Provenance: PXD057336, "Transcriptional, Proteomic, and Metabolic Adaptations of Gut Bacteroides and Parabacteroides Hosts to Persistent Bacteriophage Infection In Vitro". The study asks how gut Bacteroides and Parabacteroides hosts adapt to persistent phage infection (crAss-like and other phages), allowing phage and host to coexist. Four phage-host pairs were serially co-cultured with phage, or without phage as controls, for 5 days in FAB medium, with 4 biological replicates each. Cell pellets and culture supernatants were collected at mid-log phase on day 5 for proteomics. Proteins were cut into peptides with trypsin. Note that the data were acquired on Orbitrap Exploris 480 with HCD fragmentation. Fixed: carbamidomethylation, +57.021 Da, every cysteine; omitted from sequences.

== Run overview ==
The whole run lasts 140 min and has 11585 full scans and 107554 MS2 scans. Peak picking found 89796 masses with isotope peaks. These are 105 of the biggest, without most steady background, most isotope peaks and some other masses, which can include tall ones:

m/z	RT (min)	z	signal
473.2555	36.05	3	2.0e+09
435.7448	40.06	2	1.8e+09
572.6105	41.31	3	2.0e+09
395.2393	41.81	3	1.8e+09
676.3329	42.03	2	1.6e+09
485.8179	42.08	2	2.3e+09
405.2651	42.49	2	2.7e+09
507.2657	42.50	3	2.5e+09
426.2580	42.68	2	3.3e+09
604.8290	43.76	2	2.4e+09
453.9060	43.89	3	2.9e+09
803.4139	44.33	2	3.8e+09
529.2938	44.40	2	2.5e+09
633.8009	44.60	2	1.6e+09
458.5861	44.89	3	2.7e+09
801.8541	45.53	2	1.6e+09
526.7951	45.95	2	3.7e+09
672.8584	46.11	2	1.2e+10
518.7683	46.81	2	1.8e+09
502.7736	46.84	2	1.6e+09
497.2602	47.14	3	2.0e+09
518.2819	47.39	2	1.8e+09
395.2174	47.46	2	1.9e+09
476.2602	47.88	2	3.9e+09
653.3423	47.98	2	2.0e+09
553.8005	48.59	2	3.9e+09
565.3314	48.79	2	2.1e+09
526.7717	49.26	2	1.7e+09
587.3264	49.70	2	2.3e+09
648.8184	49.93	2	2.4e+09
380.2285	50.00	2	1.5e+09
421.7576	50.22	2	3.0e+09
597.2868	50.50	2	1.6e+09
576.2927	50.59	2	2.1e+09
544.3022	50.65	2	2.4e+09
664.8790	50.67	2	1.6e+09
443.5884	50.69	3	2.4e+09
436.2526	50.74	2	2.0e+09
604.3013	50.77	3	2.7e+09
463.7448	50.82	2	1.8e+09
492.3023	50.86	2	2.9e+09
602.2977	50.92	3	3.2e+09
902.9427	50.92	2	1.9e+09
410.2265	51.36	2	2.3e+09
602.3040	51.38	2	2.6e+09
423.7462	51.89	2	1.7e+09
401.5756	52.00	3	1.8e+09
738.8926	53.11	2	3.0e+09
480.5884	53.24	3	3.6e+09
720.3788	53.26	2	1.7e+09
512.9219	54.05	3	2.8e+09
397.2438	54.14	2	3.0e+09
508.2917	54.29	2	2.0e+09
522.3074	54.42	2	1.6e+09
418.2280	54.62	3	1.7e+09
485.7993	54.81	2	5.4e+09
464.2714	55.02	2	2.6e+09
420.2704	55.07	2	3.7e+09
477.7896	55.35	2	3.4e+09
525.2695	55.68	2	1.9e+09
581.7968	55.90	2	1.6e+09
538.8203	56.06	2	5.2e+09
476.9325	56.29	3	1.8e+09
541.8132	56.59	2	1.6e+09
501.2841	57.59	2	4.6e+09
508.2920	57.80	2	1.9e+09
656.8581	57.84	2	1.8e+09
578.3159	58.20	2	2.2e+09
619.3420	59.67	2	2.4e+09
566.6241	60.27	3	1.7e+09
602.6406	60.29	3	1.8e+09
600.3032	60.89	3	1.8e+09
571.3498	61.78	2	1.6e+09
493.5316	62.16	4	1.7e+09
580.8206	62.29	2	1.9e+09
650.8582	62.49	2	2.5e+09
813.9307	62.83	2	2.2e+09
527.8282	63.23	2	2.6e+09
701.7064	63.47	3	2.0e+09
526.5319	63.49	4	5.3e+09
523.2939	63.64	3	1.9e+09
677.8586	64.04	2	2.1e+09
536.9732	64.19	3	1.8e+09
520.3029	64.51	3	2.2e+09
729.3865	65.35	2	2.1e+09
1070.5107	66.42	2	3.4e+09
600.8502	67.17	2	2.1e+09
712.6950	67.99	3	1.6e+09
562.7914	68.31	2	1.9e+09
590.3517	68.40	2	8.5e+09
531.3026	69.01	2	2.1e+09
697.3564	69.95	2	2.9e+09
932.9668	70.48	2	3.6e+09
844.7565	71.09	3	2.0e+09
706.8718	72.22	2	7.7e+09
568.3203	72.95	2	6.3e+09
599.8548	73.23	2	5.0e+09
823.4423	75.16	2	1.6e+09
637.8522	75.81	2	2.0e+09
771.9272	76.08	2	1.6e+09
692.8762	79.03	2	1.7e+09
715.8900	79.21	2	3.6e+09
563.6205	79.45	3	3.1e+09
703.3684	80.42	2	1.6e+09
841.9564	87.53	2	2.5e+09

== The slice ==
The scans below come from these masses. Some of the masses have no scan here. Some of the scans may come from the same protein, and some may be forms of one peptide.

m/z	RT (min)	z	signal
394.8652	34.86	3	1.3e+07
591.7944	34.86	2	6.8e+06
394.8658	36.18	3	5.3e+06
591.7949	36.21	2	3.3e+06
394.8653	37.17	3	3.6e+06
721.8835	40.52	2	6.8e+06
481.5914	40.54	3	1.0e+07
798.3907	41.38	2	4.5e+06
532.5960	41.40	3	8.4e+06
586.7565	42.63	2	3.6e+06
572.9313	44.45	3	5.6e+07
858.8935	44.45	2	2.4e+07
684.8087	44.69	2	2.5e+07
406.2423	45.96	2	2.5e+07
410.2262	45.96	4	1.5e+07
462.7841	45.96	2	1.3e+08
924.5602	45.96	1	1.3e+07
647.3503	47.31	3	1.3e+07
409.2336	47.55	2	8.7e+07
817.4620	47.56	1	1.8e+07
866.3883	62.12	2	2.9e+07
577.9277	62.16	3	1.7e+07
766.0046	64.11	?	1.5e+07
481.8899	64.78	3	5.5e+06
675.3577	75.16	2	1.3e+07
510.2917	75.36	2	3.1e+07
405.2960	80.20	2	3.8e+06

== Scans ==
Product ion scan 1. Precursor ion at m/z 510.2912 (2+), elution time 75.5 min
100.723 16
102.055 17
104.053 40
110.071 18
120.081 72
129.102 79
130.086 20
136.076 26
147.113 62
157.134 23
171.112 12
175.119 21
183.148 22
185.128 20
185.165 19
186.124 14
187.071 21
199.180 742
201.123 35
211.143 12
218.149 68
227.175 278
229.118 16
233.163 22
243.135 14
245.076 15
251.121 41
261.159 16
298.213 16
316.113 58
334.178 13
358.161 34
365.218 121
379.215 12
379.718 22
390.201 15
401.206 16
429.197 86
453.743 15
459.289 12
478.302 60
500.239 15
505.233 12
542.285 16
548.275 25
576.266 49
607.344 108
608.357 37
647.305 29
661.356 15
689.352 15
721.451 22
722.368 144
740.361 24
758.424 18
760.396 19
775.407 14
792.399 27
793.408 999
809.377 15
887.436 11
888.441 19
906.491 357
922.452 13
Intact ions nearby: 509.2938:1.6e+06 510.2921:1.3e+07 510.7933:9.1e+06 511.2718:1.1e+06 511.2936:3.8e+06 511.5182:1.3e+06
Possible peptides:
1. ILADELFAK, 0.99
Protein: dTDP-glucose 4,6-dehydratase (rfbB, A0AB37MA66, Bacteroides intestinalis)
Ion assignments: 102.06 E immonium | 120.08 F immonium | 129.10 y1-H2O | 130.09 y1-NH3 | 147.11 y1 | 157.13 int(LA-CO) | 185.13 int(LA) | 187.07 int(AD) | 199.18 a2 | 201.12 y2-NH3 | 218.15 y2 | 227.18 b2 | 233.16 int(LF-CO) | 243.14 int(EL) | 245.08 int(DE) | 261.16 int(LF) | 298.21 b3 | 316.11 int(ADE) | 358.16 int(DEL) | 365.22 y3 | 390.20 int(ELF) | 429.20 int(LADE) | 478.30 y4 | 542.29 b5 | 607.34 y5 | 722.37 y6 | 793.41 y7 | 906.49 y8

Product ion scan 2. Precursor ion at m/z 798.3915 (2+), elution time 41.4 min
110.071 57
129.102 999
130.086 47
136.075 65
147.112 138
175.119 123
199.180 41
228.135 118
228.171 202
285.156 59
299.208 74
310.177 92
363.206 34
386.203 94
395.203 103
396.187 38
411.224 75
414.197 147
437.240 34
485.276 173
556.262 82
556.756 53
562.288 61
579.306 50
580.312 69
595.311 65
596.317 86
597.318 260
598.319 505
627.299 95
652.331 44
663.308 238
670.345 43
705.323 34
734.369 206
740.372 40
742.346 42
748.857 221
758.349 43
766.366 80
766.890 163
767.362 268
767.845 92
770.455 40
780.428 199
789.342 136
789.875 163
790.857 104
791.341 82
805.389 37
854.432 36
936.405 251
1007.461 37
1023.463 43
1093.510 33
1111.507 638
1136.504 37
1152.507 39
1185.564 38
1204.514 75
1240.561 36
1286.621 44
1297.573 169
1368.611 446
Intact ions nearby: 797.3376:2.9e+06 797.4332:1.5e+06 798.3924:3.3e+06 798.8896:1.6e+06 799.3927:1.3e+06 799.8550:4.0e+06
Possible peptides:
1. VKAGEPCNLSETYK, 0.99
Protein: DUF3805 domain-containing protein (DWX27_18700, A0AAQ0LK92, Bacteroides intestinalis)
Ion assignments: 129.10 y1-H2O | 130.09 y1-NH3 | 136.08 Y immonium | 147.11 y1 | 228.17 b2 | 299.21 b3 | 310.18 y2 | 386.20 int(KAGE) | 411.22 y3 | 485.28 b5 | 556.26 y9 2+ | 627.30 y5 | 740.37 y6 | 742.35 b7 | 748.86 y13 2+ | 789.88 precursor-NH3 2+ | 854.43 y7 | 1093.51 y9-H2O | 1111.51 y9 | 1185.56 b11 | 1240.56 y10 | 1286.62 b12 | 1297.57 y11 | 1368.61 y12

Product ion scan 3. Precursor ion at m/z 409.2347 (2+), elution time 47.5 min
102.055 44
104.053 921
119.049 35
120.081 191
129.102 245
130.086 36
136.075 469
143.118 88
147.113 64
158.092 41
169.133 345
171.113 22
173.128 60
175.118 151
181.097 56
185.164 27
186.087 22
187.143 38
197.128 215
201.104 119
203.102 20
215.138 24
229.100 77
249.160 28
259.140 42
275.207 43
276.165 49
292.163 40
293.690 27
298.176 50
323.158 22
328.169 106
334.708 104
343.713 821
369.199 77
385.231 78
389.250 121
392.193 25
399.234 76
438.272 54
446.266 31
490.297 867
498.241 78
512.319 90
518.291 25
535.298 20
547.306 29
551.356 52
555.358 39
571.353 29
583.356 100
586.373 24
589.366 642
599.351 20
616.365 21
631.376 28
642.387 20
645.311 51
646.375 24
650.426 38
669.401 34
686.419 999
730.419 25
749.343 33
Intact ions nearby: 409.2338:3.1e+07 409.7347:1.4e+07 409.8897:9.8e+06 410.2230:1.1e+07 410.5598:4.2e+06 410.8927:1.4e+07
Possible peptides:
1. MPVTITR, 0.99
Protein: dTDP-glucose 4,6-dehydratase (rfbB, A0AB37MA66, Bacteroides intestinalis)
Ion assignments: 104.05 M immonium | 158.09 y1-NH3 | 169.13 int(PV-CO) | 175.12 y1 | 187.14 int(TI-CO) | 197.13 int(PV) | 201.10 a2 | 215.14 int(TI) | 229.10 b2 | 259.14 y2-NH3 | 276.17 y2 | 298.18 int(PVT) | 328.17 b3 | 334.71 y6-H2O 2+ | 343.71 y6 2+ | 389.25 y3 | 490.30 y4 | 571.35 y5-H2O | 589.37 y5 | 686.42 y6
Likely also present: RLELAFEGHR (3+, m/z 409.89): 369.20 y3 | 399.23 b3 | 498.24 y4 | 512.32 b4 | 583.36 b5 | 645.31 y5 | 730.42 b6

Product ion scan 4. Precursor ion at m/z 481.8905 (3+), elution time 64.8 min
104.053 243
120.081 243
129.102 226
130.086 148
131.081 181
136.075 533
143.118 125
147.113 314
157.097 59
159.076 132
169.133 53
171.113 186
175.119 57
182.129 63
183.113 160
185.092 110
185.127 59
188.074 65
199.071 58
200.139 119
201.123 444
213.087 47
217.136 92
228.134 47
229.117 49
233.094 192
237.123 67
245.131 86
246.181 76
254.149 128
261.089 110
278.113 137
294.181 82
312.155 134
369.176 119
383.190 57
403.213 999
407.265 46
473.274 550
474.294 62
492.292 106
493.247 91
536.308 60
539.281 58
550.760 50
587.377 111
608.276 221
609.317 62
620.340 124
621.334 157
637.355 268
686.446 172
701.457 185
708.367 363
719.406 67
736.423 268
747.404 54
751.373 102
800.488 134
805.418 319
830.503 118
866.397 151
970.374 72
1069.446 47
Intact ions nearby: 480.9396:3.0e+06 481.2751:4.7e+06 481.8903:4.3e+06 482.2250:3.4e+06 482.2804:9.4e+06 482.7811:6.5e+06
Possible peptides:
1. DIDDERCFFVK, 0.90
Protein: dTDP-glucose 4,6-dehydratase (rfbB, A0AB37MA66, Bacteroides intestinalis)
Ion assignments: 120.08 F immonium | 129.10 y1-H2O | 130.09 y1-NH3 | 147.11 y1 | 201.12 a2 | 229.12 b2 | 246.18 y2 | 493.25 y7 2+ | 550.76 y8 2+ | 608.28 y9 2+
Likely also present: QVVTELFK (2+, m/z 482.28): 228.13 b2 | 294.18 y2 | 407.27 y3 | 536.31 y4 | 637.36 y5 | 736.42 y6

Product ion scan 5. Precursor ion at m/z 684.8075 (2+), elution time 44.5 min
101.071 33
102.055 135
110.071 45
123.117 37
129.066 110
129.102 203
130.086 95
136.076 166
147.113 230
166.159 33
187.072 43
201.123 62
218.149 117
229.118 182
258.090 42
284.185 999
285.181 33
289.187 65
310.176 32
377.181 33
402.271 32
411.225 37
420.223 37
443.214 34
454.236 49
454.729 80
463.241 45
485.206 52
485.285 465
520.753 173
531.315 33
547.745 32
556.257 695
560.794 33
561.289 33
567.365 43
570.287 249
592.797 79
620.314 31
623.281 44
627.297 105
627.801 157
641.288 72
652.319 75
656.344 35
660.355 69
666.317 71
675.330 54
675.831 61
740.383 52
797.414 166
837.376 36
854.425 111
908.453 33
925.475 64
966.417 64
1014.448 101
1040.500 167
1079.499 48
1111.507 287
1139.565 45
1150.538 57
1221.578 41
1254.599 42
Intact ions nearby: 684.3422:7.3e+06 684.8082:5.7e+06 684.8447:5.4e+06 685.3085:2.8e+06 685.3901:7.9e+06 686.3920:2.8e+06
Relative to scan 2, the neutral mass is about 227.17 Da lighter. The peaks in common include that scan's y1, y2, y3, y5, y6, y7, y9 and y9 2+.
Possible peptides:
1. AGEPCNLSETYK, 0.99
Protein: DUF3805 domain-containing protein (DWX27_18700, A0AAQ0LK92, Bacteroides intestinalis)
Ion assignments: 101.07 a2 | 102.06 E immonium | 129.07 b2 | 129.10 y1-H2O | 130.09 y1-NH3 | 136.08 Y immonium | 147.11 y1 | 310.18 y2 | 411.23 y3 | 547.75 y9-NH3 2+ | 556.26 y9 2+ | 627.30 y5 | 740.38 y6 | 854.43 y7 | 1014.45 y8 | 1111.51 y9

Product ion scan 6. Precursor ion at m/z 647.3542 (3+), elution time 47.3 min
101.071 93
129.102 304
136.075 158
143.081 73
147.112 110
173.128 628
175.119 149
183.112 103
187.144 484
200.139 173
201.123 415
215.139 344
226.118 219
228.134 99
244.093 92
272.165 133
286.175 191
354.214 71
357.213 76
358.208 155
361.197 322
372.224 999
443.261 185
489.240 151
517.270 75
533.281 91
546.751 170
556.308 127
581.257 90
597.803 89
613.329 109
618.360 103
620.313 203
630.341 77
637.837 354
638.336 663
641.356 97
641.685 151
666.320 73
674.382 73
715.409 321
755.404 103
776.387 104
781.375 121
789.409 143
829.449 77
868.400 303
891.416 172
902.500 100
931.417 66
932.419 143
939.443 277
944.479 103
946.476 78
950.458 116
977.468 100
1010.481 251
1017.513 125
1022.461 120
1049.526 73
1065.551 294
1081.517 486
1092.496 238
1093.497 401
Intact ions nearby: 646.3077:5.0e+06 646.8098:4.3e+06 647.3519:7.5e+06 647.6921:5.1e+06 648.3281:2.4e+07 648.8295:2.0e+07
Possible peptides:
1. EVIRQELKDNPSAVSVR, 0.90
Protein: DUF3805 domain-containing protein (DWX27_18700, A0AAQ0LK92, Bacteroides intestinalis)
Ion assignments: 101.07 Q immonium | 175.12 y1 | 201.12 a2 | 358.21 y7 2+ | 443.26 y4-NH3 | 556.31 b9 2+ | 613.33 b10 2+ | 618.36 y6 | 641.36 precursor-H2O 3+ | 641.69 precursor-NH3 3+ | 715.41 y7 | 755.40 b6 | 829.45 y8 | 944.48 y9
Likely also present: TLAAASSLGM[Oxidation]TEK (2+, m/z 648.33): 147.11 y1 | 215.14 b2 | 286.18 b3 | 357.21 b4 | 581.26 y5 | 781.38 y7 | 939.44 y9 | 1010.48 y10 | 1081.52 y11

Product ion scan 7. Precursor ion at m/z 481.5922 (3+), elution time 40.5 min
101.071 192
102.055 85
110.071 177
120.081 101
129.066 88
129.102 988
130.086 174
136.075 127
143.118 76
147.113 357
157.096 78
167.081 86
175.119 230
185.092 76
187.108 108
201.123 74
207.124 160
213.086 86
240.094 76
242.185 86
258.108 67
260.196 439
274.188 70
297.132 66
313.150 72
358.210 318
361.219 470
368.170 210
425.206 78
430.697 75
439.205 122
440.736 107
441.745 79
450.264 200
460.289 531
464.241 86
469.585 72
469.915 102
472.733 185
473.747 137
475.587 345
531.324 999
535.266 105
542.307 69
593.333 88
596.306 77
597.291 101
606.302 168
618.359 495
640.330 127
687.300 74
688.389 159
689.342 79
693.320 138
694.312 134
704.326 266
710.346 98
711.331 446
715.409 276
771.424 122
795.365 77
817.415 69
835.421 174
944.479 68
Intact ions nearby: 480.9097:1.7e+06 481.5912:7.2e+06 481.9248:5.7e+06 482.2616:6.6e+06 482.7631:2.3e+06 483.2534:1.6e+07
Relative to scan 6, this peptide measures about 497.29 Da lighter. The peaks in common include scan 6's y1, y6, y7, y7 2+ and y9.
Possible peptides:
1. QELKDNPSAVSVR, 0.99
Protein: DUF3805 domain-containing protein (DWX27_18700, A0AAQ0LK92, Bacteroides intestinalis)
Ion assignments: 101.07 a1 | 102.06 E immonium | 157.10 int(PS-CO) | 167.08 int(PS-H2O) | 175.12 y1 | 185.09 int(PS) | 187.11 int(VS) | 242.19 int(LK) | 258.11 b2 | 274.19 y2 | 358.21 y7 2+ | 361.22 y3 | 460.29 y4 | 475.59 precursor-H2O 3+ | 531.32 y5 | 593.33 y11 2+ | 596.31 b5-H2O | 597.29 b5-NH3 | 618.36 y6 | 710.35 b6-H2O | 711.33 b6-NH3 | 715.41 y7 | 944.48 y9
Likely also present: KM[Oxidation]LAEDLK (2+, m/z 482.26): 147.11 y1 | 260.20 y2 | 688.39 y6 | 704.33 b6 | 817.42 b7 | 835.42 y7

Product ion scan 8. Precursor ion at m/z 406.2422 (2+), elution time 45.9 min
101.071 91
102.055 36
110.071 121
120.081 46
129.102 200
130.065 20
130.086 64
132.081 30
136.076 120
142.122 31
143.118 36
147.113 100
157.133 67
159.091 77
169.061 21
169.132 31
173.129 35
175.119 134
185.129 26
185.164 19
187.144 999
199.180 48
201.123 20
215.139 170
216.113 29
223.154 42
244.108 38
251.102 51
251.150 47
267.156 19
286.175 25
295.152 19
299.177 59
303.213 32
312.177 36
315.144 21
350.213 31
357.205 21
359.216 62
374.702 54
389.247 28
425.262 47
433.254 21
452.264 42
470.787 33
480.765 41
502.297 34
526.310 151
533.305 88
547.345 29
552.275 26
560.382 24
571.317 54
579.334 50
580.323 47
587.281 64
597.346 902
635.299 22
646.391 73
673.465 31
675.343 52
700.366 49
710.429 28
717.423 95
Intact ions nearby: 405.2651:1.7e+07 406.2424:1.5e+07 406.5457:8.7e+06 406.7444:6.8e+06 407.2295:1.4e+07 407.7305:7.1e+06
Possible peptides:
1. TIATIHR, 0.99
Protein: dTDP-glucose 4,6-dehydratase (rfbB, A0AB37MA66, Bacteroides intestinalis)
Ion assignments: 110.07 H immonium | 157.13 int(IA-CO) | 175.12 y1 | 185.13 int(IA) | 187.14 a2 | 215.14 b2 | 223.15 int(IH-CO) | 251.15 int(IH) | 286.18 b3 | 295.15 y2-NH3 | 299.18 y5 2+ | 312.18 y2 | 425.26 y3 | 526.31 y4 | 579.33 y5-H2O | 580.32 y5-NH3 | 597.35 y5 | 710.43 y6

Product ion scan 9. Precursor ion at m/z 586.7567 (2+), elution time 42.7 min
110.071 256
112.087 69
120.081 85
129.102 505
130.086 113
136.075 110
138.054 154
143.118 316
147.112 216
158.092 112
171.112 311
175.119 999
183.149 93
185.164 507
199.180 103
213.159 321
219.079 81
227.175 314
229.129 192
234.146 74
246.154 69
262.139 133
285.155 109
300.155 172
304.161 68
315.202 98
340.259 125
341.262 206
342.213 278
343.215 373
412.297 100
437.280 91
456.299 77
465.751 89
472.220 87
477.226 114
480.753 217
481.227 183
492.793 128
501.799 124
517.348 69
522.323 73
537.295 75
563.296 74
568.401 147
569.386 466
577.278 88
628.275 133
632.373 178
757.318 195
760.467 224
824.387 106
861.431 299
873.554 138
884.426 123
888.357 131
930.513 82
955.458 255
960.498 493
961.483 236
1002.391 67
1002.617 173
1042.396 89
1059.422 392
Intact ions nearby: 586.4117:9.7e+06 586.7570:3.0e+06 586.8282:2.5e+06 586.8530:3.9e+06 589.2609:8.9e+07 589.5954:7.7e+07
Possible peptides:
1. IGNMECAYSK, 0.99
Protein: DUF3805 domain-containing protein (DWX27_18700, A0AAQ0LK92, Bacteroides intestinalis)
Ion assignments: 129.10 y1-H2O | 130.09 y1-NH3 | 136.08 Y immonium | 143.12 a2 | 147.11 y1 | 171.11 b2 | 234.15 y2 | 285.16 b3 | 628.28 y5 | 757.32 y6 | 888.36 y7 | 1002.39 y8 | 1042.40 y9-NH3 | 1059.42 y9
Likely also present: AVELKDLTKR (2+, m/z 586.85): 175.12 y1 | 300.16 b3 | 517.35 y4 | 632.37 y5 | 760.47 y6 | 873.55 y7

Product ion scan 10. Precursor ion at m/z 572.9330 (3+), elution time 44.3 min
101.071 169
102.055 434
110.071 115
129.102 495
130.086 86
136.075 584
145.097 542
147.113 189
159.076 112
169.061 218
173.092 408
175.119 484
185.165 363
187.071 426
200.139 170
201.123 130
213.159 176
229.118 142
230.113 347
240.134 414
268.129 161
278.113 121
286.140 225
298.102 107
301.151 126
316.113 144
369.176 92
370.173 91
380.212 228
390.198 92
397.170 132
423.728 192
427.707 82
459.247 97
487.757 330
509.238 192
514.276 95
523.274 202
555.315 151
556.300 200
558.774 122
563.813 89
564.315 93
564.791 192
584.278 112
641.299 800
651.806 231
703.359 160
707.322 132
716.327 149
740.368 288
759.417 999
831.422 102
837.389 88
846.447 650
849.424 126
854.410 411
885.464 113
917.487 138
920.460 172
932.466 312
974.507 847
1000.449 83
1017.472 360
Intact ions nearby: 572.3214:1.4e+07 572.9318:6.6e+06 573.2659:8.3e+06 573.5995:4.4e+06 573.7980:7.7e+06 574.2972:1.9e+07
Possible peptides:
1. EGVEGEVYNVGGHNEK, 0.99
Protein: dTDP-glucose 4,6-dehydratase (rfbB, A0AB37MA66, Bacteroides intestinalis)
Ion assignments: 102.06 a1 | 110.07 H immonium | 129.10 y1-H2O | 130.09 y1-NH3 | 136.08 Y immonium | 147.11 y1 | 159.08 a2 | 169.06 b2-H2O | 187.07 b2 | 268.13 b3-H2O | 286.14 b3 | 298.10 int(EGE-H2O) | 316.11 int(EGE) | 390.20 y3 | 397.17 b4-H2O | 427.71 y8 2+ | 509.24 y9 2+ | 558.77 y10 2+ | 584.28 y5 | 641.30 y6 | 651.81 y12 2+ | 707.32 y13-H2O 2+ | 716.33 y13 2+ | 740.37 y7 | 837.39 y8-NH3 | 854.41 y8 | 1000.45 y9-NH3 | 1017.47 y9

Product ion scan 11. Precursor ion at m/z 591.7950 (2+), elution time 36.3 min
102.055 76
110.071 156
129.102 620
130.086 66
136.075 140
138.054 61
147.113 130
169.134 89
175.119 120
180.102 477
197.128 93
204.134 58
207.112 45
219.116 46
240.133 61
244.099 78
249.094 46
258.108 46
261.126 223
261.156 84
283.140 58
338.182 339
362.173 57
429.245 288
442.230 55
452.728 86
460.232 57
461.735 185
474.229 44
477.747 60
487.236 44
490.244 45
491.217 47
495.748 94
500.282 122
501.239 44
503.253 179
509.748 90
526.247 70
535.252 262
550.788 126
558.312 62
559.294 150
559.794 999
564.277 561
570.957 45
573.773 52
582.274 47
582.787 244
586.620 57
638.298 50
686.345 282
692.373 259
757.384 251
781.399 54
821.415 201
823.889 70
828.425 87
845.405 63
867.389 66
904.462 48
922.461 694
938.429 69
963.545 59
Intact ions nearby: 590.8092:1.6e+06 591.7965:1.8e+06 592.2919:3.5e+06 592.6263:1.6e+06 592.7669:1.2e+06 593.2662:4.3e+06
Possible peptides:
1. LM[Oxidation]TEKPEYR, 0.99
Protein: dTDP-glucose 4,6-dehydratase (rfbB, A0AB37MA66, Bacteroides intestinalis)
Ion assignments: 102.06 E immonium | 136.08 Y immonium | 175.12 y1 | 197.13 b2-CH4SO | 261.13 b2 | 338.18 y2 | 362.17 b3 | 452.73 y7-H2O 2+ | 461.74 y7 2+ | 491.22 b4 | 503.25 y8-CH4SO 2+ | 526.25 y8-H2O 2+ | 535.25 y8 2+ | 559.79 precursor-CH4SO 2+ | 564.28 y4 | 582.79 precursor-H2O 2+ | 692.37 y5 | 821.42 y6 | 845.41 b7 | 922.46 y7
Likely also present: KAEKVDM[Oxidation]EAAGEAPANK (3+, m/z 592.29): 147.11 y1 | 261.16 y2 | 429.25 y4 | 500.28 y5 | 686.35 y7 | 757.38 y8 | 828.43 y9

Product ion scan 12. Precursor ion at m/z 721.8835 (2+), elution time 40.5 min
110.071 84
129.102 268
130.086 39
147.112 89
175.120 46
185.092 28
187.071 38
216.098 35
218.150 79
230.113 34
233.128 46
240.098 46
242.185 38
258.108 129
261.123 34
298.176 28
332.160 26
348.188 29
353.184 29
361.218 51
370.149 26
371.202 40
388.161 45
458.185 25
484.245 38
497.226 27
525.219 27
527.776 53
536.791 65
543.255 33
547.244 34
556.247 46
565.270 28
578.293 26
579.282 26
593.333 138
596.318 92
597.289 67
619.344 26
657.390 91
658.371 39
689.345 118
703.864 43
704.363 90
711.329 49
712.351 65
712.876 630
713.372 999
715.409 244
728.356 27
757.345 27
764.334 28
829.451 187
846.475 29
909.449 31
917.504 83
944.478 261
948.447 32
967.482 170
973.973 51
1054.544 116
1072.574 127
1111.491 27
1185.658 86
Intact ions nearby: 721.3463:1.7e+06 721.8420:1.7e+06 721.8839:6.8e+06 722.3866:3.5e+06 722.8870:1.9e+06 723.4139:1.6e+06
The same neutral mass as scan 7, in a different charge state and at about the same time. Shared peaks include that scan's b2, y1, y3, y7, y9 and y11 2+.
Possible peptides:
1. QELKDNPSAVSVR, 0.99
Protein: DUF3805 domain-containing protein (DWX27_18700, A0AAQ0LK92, Bacteroides intestinalis)
Ion assignments: 175.12 y1 | 185.09 int(PS) | 230.11 a2 | 240.10 b2-H2O | 242.19 int(LK) | 258.11 b2 | 353.18 b3-H2O | 361.22 y3 | 536.79 y10 2+ | 593.33 y11 2+ | 597.29 b5-NH3 | 711.33 b6-NH3 | 712.88 precursor-H2O 2+ | 713.37 precursor-NH3 2+ | 715.41 y7 | 728.36 b6 | 829.45 y8 | 944.48 y9 | 1072.57 y10 | 1185.66 y11

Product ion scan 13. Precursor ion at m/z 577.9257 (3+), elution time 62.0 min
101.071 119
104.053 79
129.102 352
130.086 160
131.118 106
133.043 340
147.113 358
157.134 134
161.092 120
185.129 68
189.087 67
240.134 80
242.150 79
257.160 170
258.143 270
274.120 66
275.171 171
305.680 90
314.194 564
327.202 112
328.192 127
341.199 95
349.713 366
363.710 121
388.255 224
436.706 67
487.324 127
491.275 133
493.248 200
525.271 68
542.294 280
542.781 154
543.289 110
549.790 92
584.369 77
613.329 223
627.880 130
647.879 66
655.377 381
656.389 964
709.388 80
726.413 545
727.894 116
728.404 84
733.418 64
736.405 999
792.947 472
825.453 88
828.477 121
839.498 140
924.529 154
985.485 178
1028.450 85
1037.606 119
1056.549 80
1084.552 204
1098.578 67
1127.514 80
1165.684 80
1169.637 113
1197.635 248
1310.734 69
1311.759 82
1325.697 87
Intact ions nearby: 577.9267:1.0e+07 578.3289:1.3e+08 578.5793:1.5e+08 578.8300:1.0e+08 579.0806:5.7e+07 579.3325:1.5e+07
Possible peptides:
1. TSADMVVMAYHDTYK, 0.90
Protein: dTDP-glucose 4,6-dehydratase (rfbB, A0AB37MA66, Bacteroides intestinalis)
Ion assignments: 104.05 M immonium | 129.10 y1-H2O | 130.09 y1-NH3 | 147.11 y1 | 161.09 a2 | 189.09 b2 | 1028.45 y8 | 1127.51 y9
Likely also present: LGKENIALCGSSNRPIIVLQK (4+, m/z 578.33): 275.17 y2 | 388.26 y3 | 487.32 y4 | 542.29 b5 | 655.38 b6 | 726.41 b7 | 839.50 b8 | 1056.55 b10

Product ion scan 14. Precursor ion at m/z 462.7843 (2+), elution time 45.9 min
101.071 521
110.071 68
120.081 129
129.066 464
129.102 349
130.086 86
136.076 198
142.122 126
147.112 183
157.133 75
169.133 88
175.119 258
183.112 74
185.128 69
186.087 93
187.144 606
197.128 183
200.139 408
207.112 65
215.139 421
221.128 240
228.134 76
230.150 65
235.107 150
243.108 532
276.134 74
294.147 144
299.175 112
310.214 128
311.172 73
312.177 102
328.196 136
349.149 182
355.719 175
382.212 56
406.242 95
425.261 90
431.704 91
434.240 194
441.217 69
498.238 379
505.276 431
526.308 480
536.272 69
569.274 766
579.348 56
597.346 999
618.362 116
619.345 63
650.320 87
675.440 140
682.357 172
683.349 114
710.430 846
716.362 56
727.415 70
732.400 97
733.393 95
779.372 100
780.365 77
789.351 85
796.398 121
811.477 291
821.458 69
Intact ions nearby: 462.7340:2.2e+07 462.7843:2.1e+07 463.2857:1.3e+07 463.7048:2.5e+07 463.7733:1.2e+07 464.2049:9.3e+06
Against scan 8, this peptide measures about 113.08 Da heavier. The two peak together, so the shorter may have broken off the longer in the ion source. Recurring here: scan 8's y1, y2, y3, y4, y5, y5 2+ and y6.
Possible peptides:
1. LTIATIHR, 0.99
Protein: dTDP-glucose 4,6-dehydratase (rfbB, A0AB37MA66, Bacteroides intestinalis)
Ion assignments: 110.07 H immonium | 175.12 y1 | 187.14 a2 | 197.13 b2-H2O | 215.14 b2 | 299.18 y5 2+ | 310.21 b3-H2O | 312.18 y2 | 355.72 y6 2+ | 406.24 y7 2+ | 425.26 y3 | 526.31 y4 | 597.35 y5 | 710.43 y6 | 811.48 y7
Likely also present: GANIAGFM[Oxidation]K (2+, m/z 462.73): 129.07 b2 | 147.11 y1 | 243.11 b3 | 294.15 y2 | 441.22 y3 | 498.24 y4 | 569.27 y5 | 682.36 y6 | 796.40 y7

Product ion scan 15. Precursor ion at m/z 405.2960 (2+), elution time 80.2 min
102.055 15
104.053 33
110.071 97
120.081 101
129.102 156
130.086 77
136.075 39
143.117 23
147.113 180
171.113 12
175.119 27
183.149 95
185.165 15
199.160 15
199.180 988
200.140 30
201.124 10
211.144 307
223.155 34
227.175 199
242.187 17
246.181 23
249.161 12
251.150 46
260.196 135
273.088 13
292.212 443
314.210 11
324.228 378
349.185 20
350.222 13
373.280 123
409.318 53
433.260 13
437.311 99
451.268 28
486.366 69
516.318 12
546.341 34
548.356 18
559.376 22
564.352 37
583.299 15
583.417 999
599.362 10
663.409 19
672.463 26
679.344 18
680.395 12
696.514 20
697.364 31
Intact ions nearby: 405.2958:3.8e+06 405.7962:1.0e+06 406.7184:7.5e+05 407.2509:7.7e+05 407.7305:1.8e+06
Possible peptides:
1. LIPLIIK, 0.98
Protein: dTDP-glucose 4,6-dehydratase (rfbB, A0AB37MA66, Bacteroides intestinalis)
Ion assignments: 129.10 y1-H2O | 130.09 y1-NH3 | 147.11 y1 | 183.15 int(IP-CO) | 199.18 a2 | 211.14 int(IP) | 227.18 b2 | 242.19 y2-H2O | 260.20 y2 | 292.21 y5 2+ | 324.23 b3 | 373.28 y3 | 409.32 a4 | 437.31 b4 | 486.37 y4 | 583.42 y5

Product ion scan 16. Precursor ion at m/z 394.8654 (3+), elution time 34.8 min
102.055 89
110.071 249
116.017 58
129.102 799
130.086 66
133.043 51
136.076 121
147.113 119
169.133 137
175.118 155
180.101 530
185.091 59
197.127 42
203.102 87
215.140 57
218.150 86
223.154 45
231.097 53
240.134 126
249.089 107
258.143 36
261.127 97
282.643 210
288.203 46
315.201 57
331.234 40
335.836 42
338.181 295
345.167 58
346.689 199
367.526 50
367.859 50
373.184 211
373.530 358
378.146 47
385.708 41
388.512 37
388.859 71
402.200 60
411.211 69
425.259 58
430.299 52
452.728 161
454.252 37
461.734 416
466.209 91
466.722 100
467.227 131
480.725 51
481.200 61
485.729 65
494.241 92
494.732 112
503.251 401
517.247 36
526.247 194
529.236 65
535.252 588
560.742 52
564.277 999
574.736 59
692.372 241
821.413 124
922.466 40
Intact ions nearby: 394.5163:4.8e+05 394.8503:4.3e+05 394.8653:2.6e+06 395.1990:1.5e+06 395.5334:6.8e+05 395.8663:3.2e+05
The same neutral mass as scan 11, in a different charge state. Recurring here: scan 11's y1, y2, y4, y5, y6, y7, y7 2+ and y8 2+.
Possible peptides:
1. LM[Oxidation]TEKPEYR, 0.99
Protein: dTDP-glucose 4,6-dehydratase (rfbB, A0AB37MA66, Bacteroides intestinalis)
Ion assignments: 102.06 E immonium | 136.08 Y immonium | 175.12 y1 | 197.13 b2-CH4SO | 203.10 int(TE-CO) | 231.10 int(TE) | 240.13 int(EK-H2O) | 249.09 int(M[Oxidation]T) | 258.14 int(EK) | 261.13 b2 | 282.64 y4 2+ | 338.18 y2 | 346.69 y5 2+ | 373.53 precursor-CH4SO 3+ | 388.86 precursor-H2O 3+ | 402.20 y6-H2O 2+ | 411.21 y6 2+ | 452.73 y7-H2O 2+ | 461.73 y7 2+ | 467.23 y3 | 503.25 y8-CH4SO 2+ | 526.25 y8-H2O 2+ | 535.25 y8 2+ | 564.28 y4 | 692.37 y5 | 821.41 y6 | 922.47 y7

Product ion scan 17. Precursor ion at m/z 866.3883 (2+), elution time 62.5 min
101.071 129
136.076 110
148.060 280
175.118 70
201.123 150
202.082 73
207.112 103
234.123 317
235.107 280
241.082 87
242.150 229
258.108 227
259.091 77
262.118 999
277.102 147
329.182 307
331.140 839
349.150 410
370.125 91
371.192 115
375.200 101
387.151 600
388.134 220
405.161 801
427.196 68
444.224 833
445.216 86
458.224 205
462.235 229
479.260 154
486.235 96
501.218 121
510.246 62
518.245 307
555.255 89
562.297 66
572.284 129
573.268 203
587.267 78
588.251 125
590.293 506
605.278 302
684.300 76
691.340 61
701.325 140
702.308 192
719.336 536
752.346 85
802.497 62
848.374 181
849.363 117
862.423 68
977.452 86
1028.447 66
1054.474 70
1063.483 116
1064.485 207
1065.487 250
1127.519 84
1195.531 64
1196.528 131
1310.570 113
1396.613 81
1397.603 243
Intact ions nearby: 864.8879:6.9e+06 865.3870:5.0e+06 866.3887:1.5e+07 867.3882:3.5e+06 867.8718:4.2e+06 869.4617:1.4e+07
Possible peptides:
1. TSADMVVMAYHDTYK, 0.60
Protein: dTDP-glucose 4,6-dehydratase (rfbB, A0AB37MA66, Bacteroides intestinalis), if the peptide is right
Ion assignments: 136.08 Y immonium | 555.26 y9-H2O 2+ | 605.28 y10-NH3 2+ | 1028.45 y8 | 1127.52 y9

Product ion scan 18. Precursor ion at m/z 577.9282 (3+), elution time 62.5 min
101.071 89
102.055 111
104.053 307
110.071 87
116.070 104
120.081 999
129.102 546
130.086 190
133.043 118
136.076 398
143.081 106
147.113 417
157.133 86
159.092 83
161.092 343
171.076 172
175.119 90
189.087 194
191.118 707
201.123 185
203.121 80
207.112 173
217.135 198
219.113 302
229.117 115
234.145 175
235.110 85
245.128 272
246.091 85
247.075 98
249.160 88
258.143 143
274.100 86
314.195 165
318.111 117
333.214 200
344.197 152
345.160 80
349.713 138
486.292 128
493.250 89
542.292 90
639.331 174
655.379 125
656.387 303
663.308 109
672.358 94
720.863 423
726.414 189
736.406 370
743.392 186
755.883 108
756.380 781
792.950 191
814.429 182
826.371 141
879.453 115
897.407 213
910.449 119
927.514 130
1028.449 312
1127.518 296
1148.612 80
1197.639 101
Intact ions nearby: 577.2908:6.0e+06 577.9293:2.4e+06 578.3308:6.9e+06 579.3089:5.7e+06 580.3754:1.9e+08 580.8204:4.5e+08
Same precursor as scan 13 and at about the same time. The peaks in common include scan 13's b2, y1, y8 and y9.
Possible peptides:
1. TSADMVVMAYHDTYK, 0.99
Protein: dTDP-glucose 4,6-dehydratase (rfbB, A0AB37MA66, Bacteroides intestinalis)
Ion assignments: 104.05 M immonium | 110.07 H immonium | 129.10 y1-H2O | 130.09 y1-NH3 | 136.08 Y immonium | 147.11 y1 | 161.09 a2 | 171.08 b2-H2O | 189.09 b2 | 318.11 int(ADM) | 663.31 y5 | 826.37 y6 | 897.41 y7 | 1028.45 y8 | 1127.52 y9

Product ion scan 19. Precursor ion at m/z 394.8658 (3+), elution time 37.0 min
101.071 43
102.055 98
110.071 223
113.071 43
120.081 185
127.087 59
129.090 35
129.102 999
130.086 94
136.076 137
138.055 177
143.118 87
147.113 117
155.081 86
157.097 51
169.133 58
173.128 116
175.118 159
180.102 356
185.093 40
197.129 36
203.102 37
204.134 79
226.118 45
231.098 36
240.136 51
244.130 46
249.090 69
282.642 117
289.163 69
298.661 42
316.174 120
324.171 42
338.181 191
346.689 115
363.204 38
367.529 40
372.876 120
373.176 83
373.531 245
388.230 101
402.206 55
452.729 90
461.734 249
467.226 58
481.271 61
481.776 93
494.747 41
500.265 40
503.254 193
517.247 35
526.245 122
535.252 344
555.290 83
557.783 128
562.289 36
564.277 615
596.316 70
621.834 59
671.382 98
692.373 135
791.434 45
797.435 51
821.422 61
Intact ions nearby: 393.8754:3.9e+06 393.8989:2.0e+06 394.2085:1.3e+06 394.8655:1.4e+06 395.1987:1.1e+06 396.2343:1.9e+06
Same neutral mass as scan 11, at another charge. The peaks in common include that scan's y1, y2, y4, y5, y6, y7 2+ and y8 2+.
Possible peptides:
1. LM[Oxidation]TEKPEYR, 0.99
Protein: dTDP-glucose 4,6-dehydratase (rfbB, A0AB37MA66, Bacteroides intestinalis)
Ion assignments: 102.06 E immonium | 136.08 Y immonium | 175.12 y1 | 197.13 b2-CH4SO | 282.64 y4 2+ | 338.18 y2 | 346.69 y5 2+ | 373.53 precursor-CH4SO 3+ | 402.21 y6-H2O 2+ | 452.73 y7-H2O 2+ | 461.73 y7 2+ | 467.23 y3 | 503.25 y8-CH4SO 2+ | 526.25 y8-H2O 2+ | 535.25 y8 2+ | 564.28 y4 | 692.37 y5 | 821.42 y6

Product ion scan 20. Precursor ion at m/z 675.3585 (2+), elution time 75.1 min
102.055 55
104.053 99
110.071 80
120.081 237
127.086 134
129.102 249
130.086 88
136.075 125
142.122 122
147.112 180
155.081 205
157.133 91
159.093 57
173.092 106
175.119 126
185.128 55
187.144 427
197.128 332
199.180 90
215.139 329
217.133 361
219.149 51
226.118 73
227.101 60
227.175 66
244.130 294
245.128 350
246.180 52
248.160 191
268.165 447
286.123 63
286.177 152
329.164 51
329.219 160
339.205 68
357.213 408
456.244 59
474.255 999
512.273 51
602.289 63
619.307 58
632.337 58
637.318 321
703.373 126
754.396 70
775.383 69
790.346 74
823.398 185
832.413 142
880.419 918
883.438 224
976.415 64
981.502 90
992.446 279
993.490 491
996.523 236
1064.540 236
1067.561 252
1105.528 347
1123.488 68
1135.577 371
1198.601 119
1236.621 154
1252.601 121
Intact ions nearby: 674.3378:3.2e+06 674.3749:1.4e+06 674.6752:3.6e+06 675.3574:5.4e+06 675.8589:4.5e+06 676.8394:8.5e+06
Possible peptides:
1. ITAALGWYPETK, 0.99
Protein: dTDP-glucose 4,6-dehydratase (rfbB, A0AB37MA66, Bacteroides intestinalis)
Ion assignments: 102.06 E immonium | 129.10 y1-H2O | 130.09 y1-NH3 | 136.08 Y immonium | 147.11 y1 | 155.08 int(TA-H2O) | 157.13 int(AL-CO) | 159.09 W immonium | 173.09 int(TA) | 185.13 int(AL) | 187.14 a2 | 197.13 b2-H2O | 215.14 b2 | 226.12 int(TAA-H2O) | 227.10 int(PE) | 244.13 int(TAA) | 248.16 y2 | 268.17 b3-H2O | 286.18 b3 | 329.22 a4 | 339.21 b4-H2O | 357.21 b4 | 456.24 y4-H2O | 474.26 y4 | 619.31 y5-H2O | 637.32 y5 | 823.40 y6 | 880.42 y7 | 1064.54 y9 | 1135.58 y10 | 1236.62 y11

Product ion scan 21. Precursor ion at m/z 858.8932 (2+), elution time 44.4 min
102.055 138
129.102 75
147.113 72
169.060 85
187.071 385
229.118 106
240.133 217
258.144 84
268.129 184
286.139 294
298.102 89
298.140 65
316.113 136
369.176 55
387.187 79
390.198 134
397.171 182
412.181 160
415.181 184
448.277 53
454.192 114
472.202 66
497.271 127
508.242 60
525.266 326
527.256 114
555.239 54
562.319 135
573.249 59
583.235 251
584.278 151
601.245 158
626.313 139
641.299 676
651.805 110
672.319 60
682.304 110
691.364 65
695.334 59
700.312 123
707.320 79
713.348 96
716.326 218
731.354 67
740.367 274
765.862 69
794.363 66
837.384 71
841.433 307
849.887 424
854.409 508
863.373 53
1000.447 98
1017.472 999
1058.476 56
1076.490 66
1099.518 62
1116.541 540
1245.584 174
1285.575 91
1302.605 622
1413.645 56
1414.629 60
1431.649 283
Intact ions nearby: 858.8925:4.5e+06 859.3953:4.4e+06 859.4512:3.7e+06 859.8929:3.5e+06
The same neutral mass as scan 10, at another charge and at about the same time. Recurring here: that scan's y3, y5, y6, y7, y8, y9, y12 2+ and y13 2+.
Possible peptides:
1. EGVEGEVYNVGGHNEK, 0.99
Protein: dTDP-glucose 4,6-dehydratase (rfbB, A0AB37MA66, Bacteroides intestinalis)
Ion assignments: 102.06 a1 | 129.10 y1-H2O | 147.11 y1 | 169.06 b2-H2O | 187.07 b2 | 229.12 int(VE) | 258.14 a3 | 268.13 b3-H2O | 286.14 b3 | 298.10 int(EGE-H2O) | 316.11 int(EGE) | 387.19 a4 | 390.20 y3 | 397.17 b4-H2O | 415.18 b4 | 454.19 b5-H2O | 472.20 b5 | 527.26 y4 | 573.25 a6 | 583.24 b6-H2O | 584.28 y5 | 601.25 b6 | 641.30 y6 | 651.81 y12 2+ | 672.32 a7 | 682.30 b7-H2O | 700.31 b7 | 707.32 y13-H2O 2+ | 716.33 y13 2+ | 740.37 y7 | 765.86 y14 2+ | 837.38 y8-NH3 | 849.89 precursor-H2O 2+ | 854.41 y8 | 863.37 b8 | 1000.45 y9-NH3 | 1017.47 y9 | 1058.48 b10-H2O | 1076.49 b10 | 1099.52 y10-NH3 | 1116.54 y10 | 1245.58 y11 | 1285.58 y12-NH3 | 1302.61 y12 | 1413.65 y13-H2O | 1414.63 y13-NH3 | 1431.65 y13

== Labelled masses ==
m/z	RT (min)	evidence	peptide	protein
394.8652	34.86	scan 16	LM[Oxidation]TEKPEYR	rfbB
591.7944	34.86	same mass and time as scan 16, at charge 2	LM[Oxidation]TEKPEYR	rfbB
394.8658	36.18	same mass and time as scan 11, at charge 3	LM[Oxidation]TEKPEYR	rfbB
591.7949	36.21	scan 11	LM[Oxidation]TEKPEYR	rfbB
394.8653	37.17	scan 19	LM[Oxidation]TEKPEYR	rfbB
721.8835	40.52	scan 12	QELKDNPSAVSVR	DUF3805 domain-containing protein (A0AAQ0LK92)
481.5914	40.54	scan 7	QELKDNPSAVSVR	DUF3805 domain-containing protein (A0AAQ0LK92)
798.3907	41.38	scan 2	VKAGEPCNLSETYK	DUF3805 domain-containing protein (A0AAQ0LK92)
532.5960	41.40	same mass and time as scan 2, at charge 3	VKAGEPCNLSETYK	DUF3805 domain-containing protein (A0AAQ0LK92)
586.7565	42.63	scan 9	IGNMECAYSK	DUF3805 domain-containing protein (A0AAQ0LK92)
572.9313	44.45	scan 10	EGVEGEVYNVGGHNEK	rfbB
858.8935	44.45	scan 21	EGVEGEVYNVGGHNEK	rfbB
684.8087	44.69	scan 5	AGEPCNLSETYK	DUF3805 domain-containing protein (A0AAQ0LK92)
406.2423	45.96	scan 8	TIATIHR	rfbB
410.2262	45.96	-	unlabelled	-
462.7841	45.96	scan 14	LTIATIHR	rfbB
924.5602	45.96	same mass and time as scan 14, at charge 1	LTIATIHR	rfbB
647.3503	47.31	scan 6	EVIRQELKDNPSAVSVR	DUF3805 domain-containing protein (A0AAQ0LK92)
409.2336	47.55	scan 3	MPVTITR	rfbB
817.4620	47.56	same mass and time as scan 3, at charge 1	MPVTITR	rfbB
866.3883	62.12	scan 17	TSADMVVMAYHDTYK (uncertain)	rfbB, if the peptide is right
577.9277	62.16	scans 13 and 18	TSADMVVMAYHDTYK	rfbB
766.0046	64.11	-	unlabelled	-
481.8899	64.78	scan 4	DIDDERCFFVK	rfbB
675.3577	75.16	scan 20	ITAALGWYPETK	rfbB
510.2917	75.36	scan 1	ILADELFAK	rfbB
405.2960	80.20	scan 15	LIPLIIK	rfbB

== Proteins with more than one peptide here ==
- Scans 1, 3, 4, 8, 10, 11, 13, 14, 15, 16, 18, 19, 20 and 21: 10 peptides of dTDP-glucose 4,6-dehydratase (rfbB, A0AB37MA66, Bacteroides intestinalis). These scans cover residues 48-58, 65-73, 170-191, 205-211, 247-262, 270-286 and 331-342 of its 380 residues. Scan 17 may belong here too.
- Scans 2, 5, 6, 7, 9 and 12: 5 peptides of DUF3805 domain-containing protein (DWX27_18700, A0AAQ0LK92, Bacteroides intestinalis). These scans cover residues 58-84 and 252-265 of its 268 residues.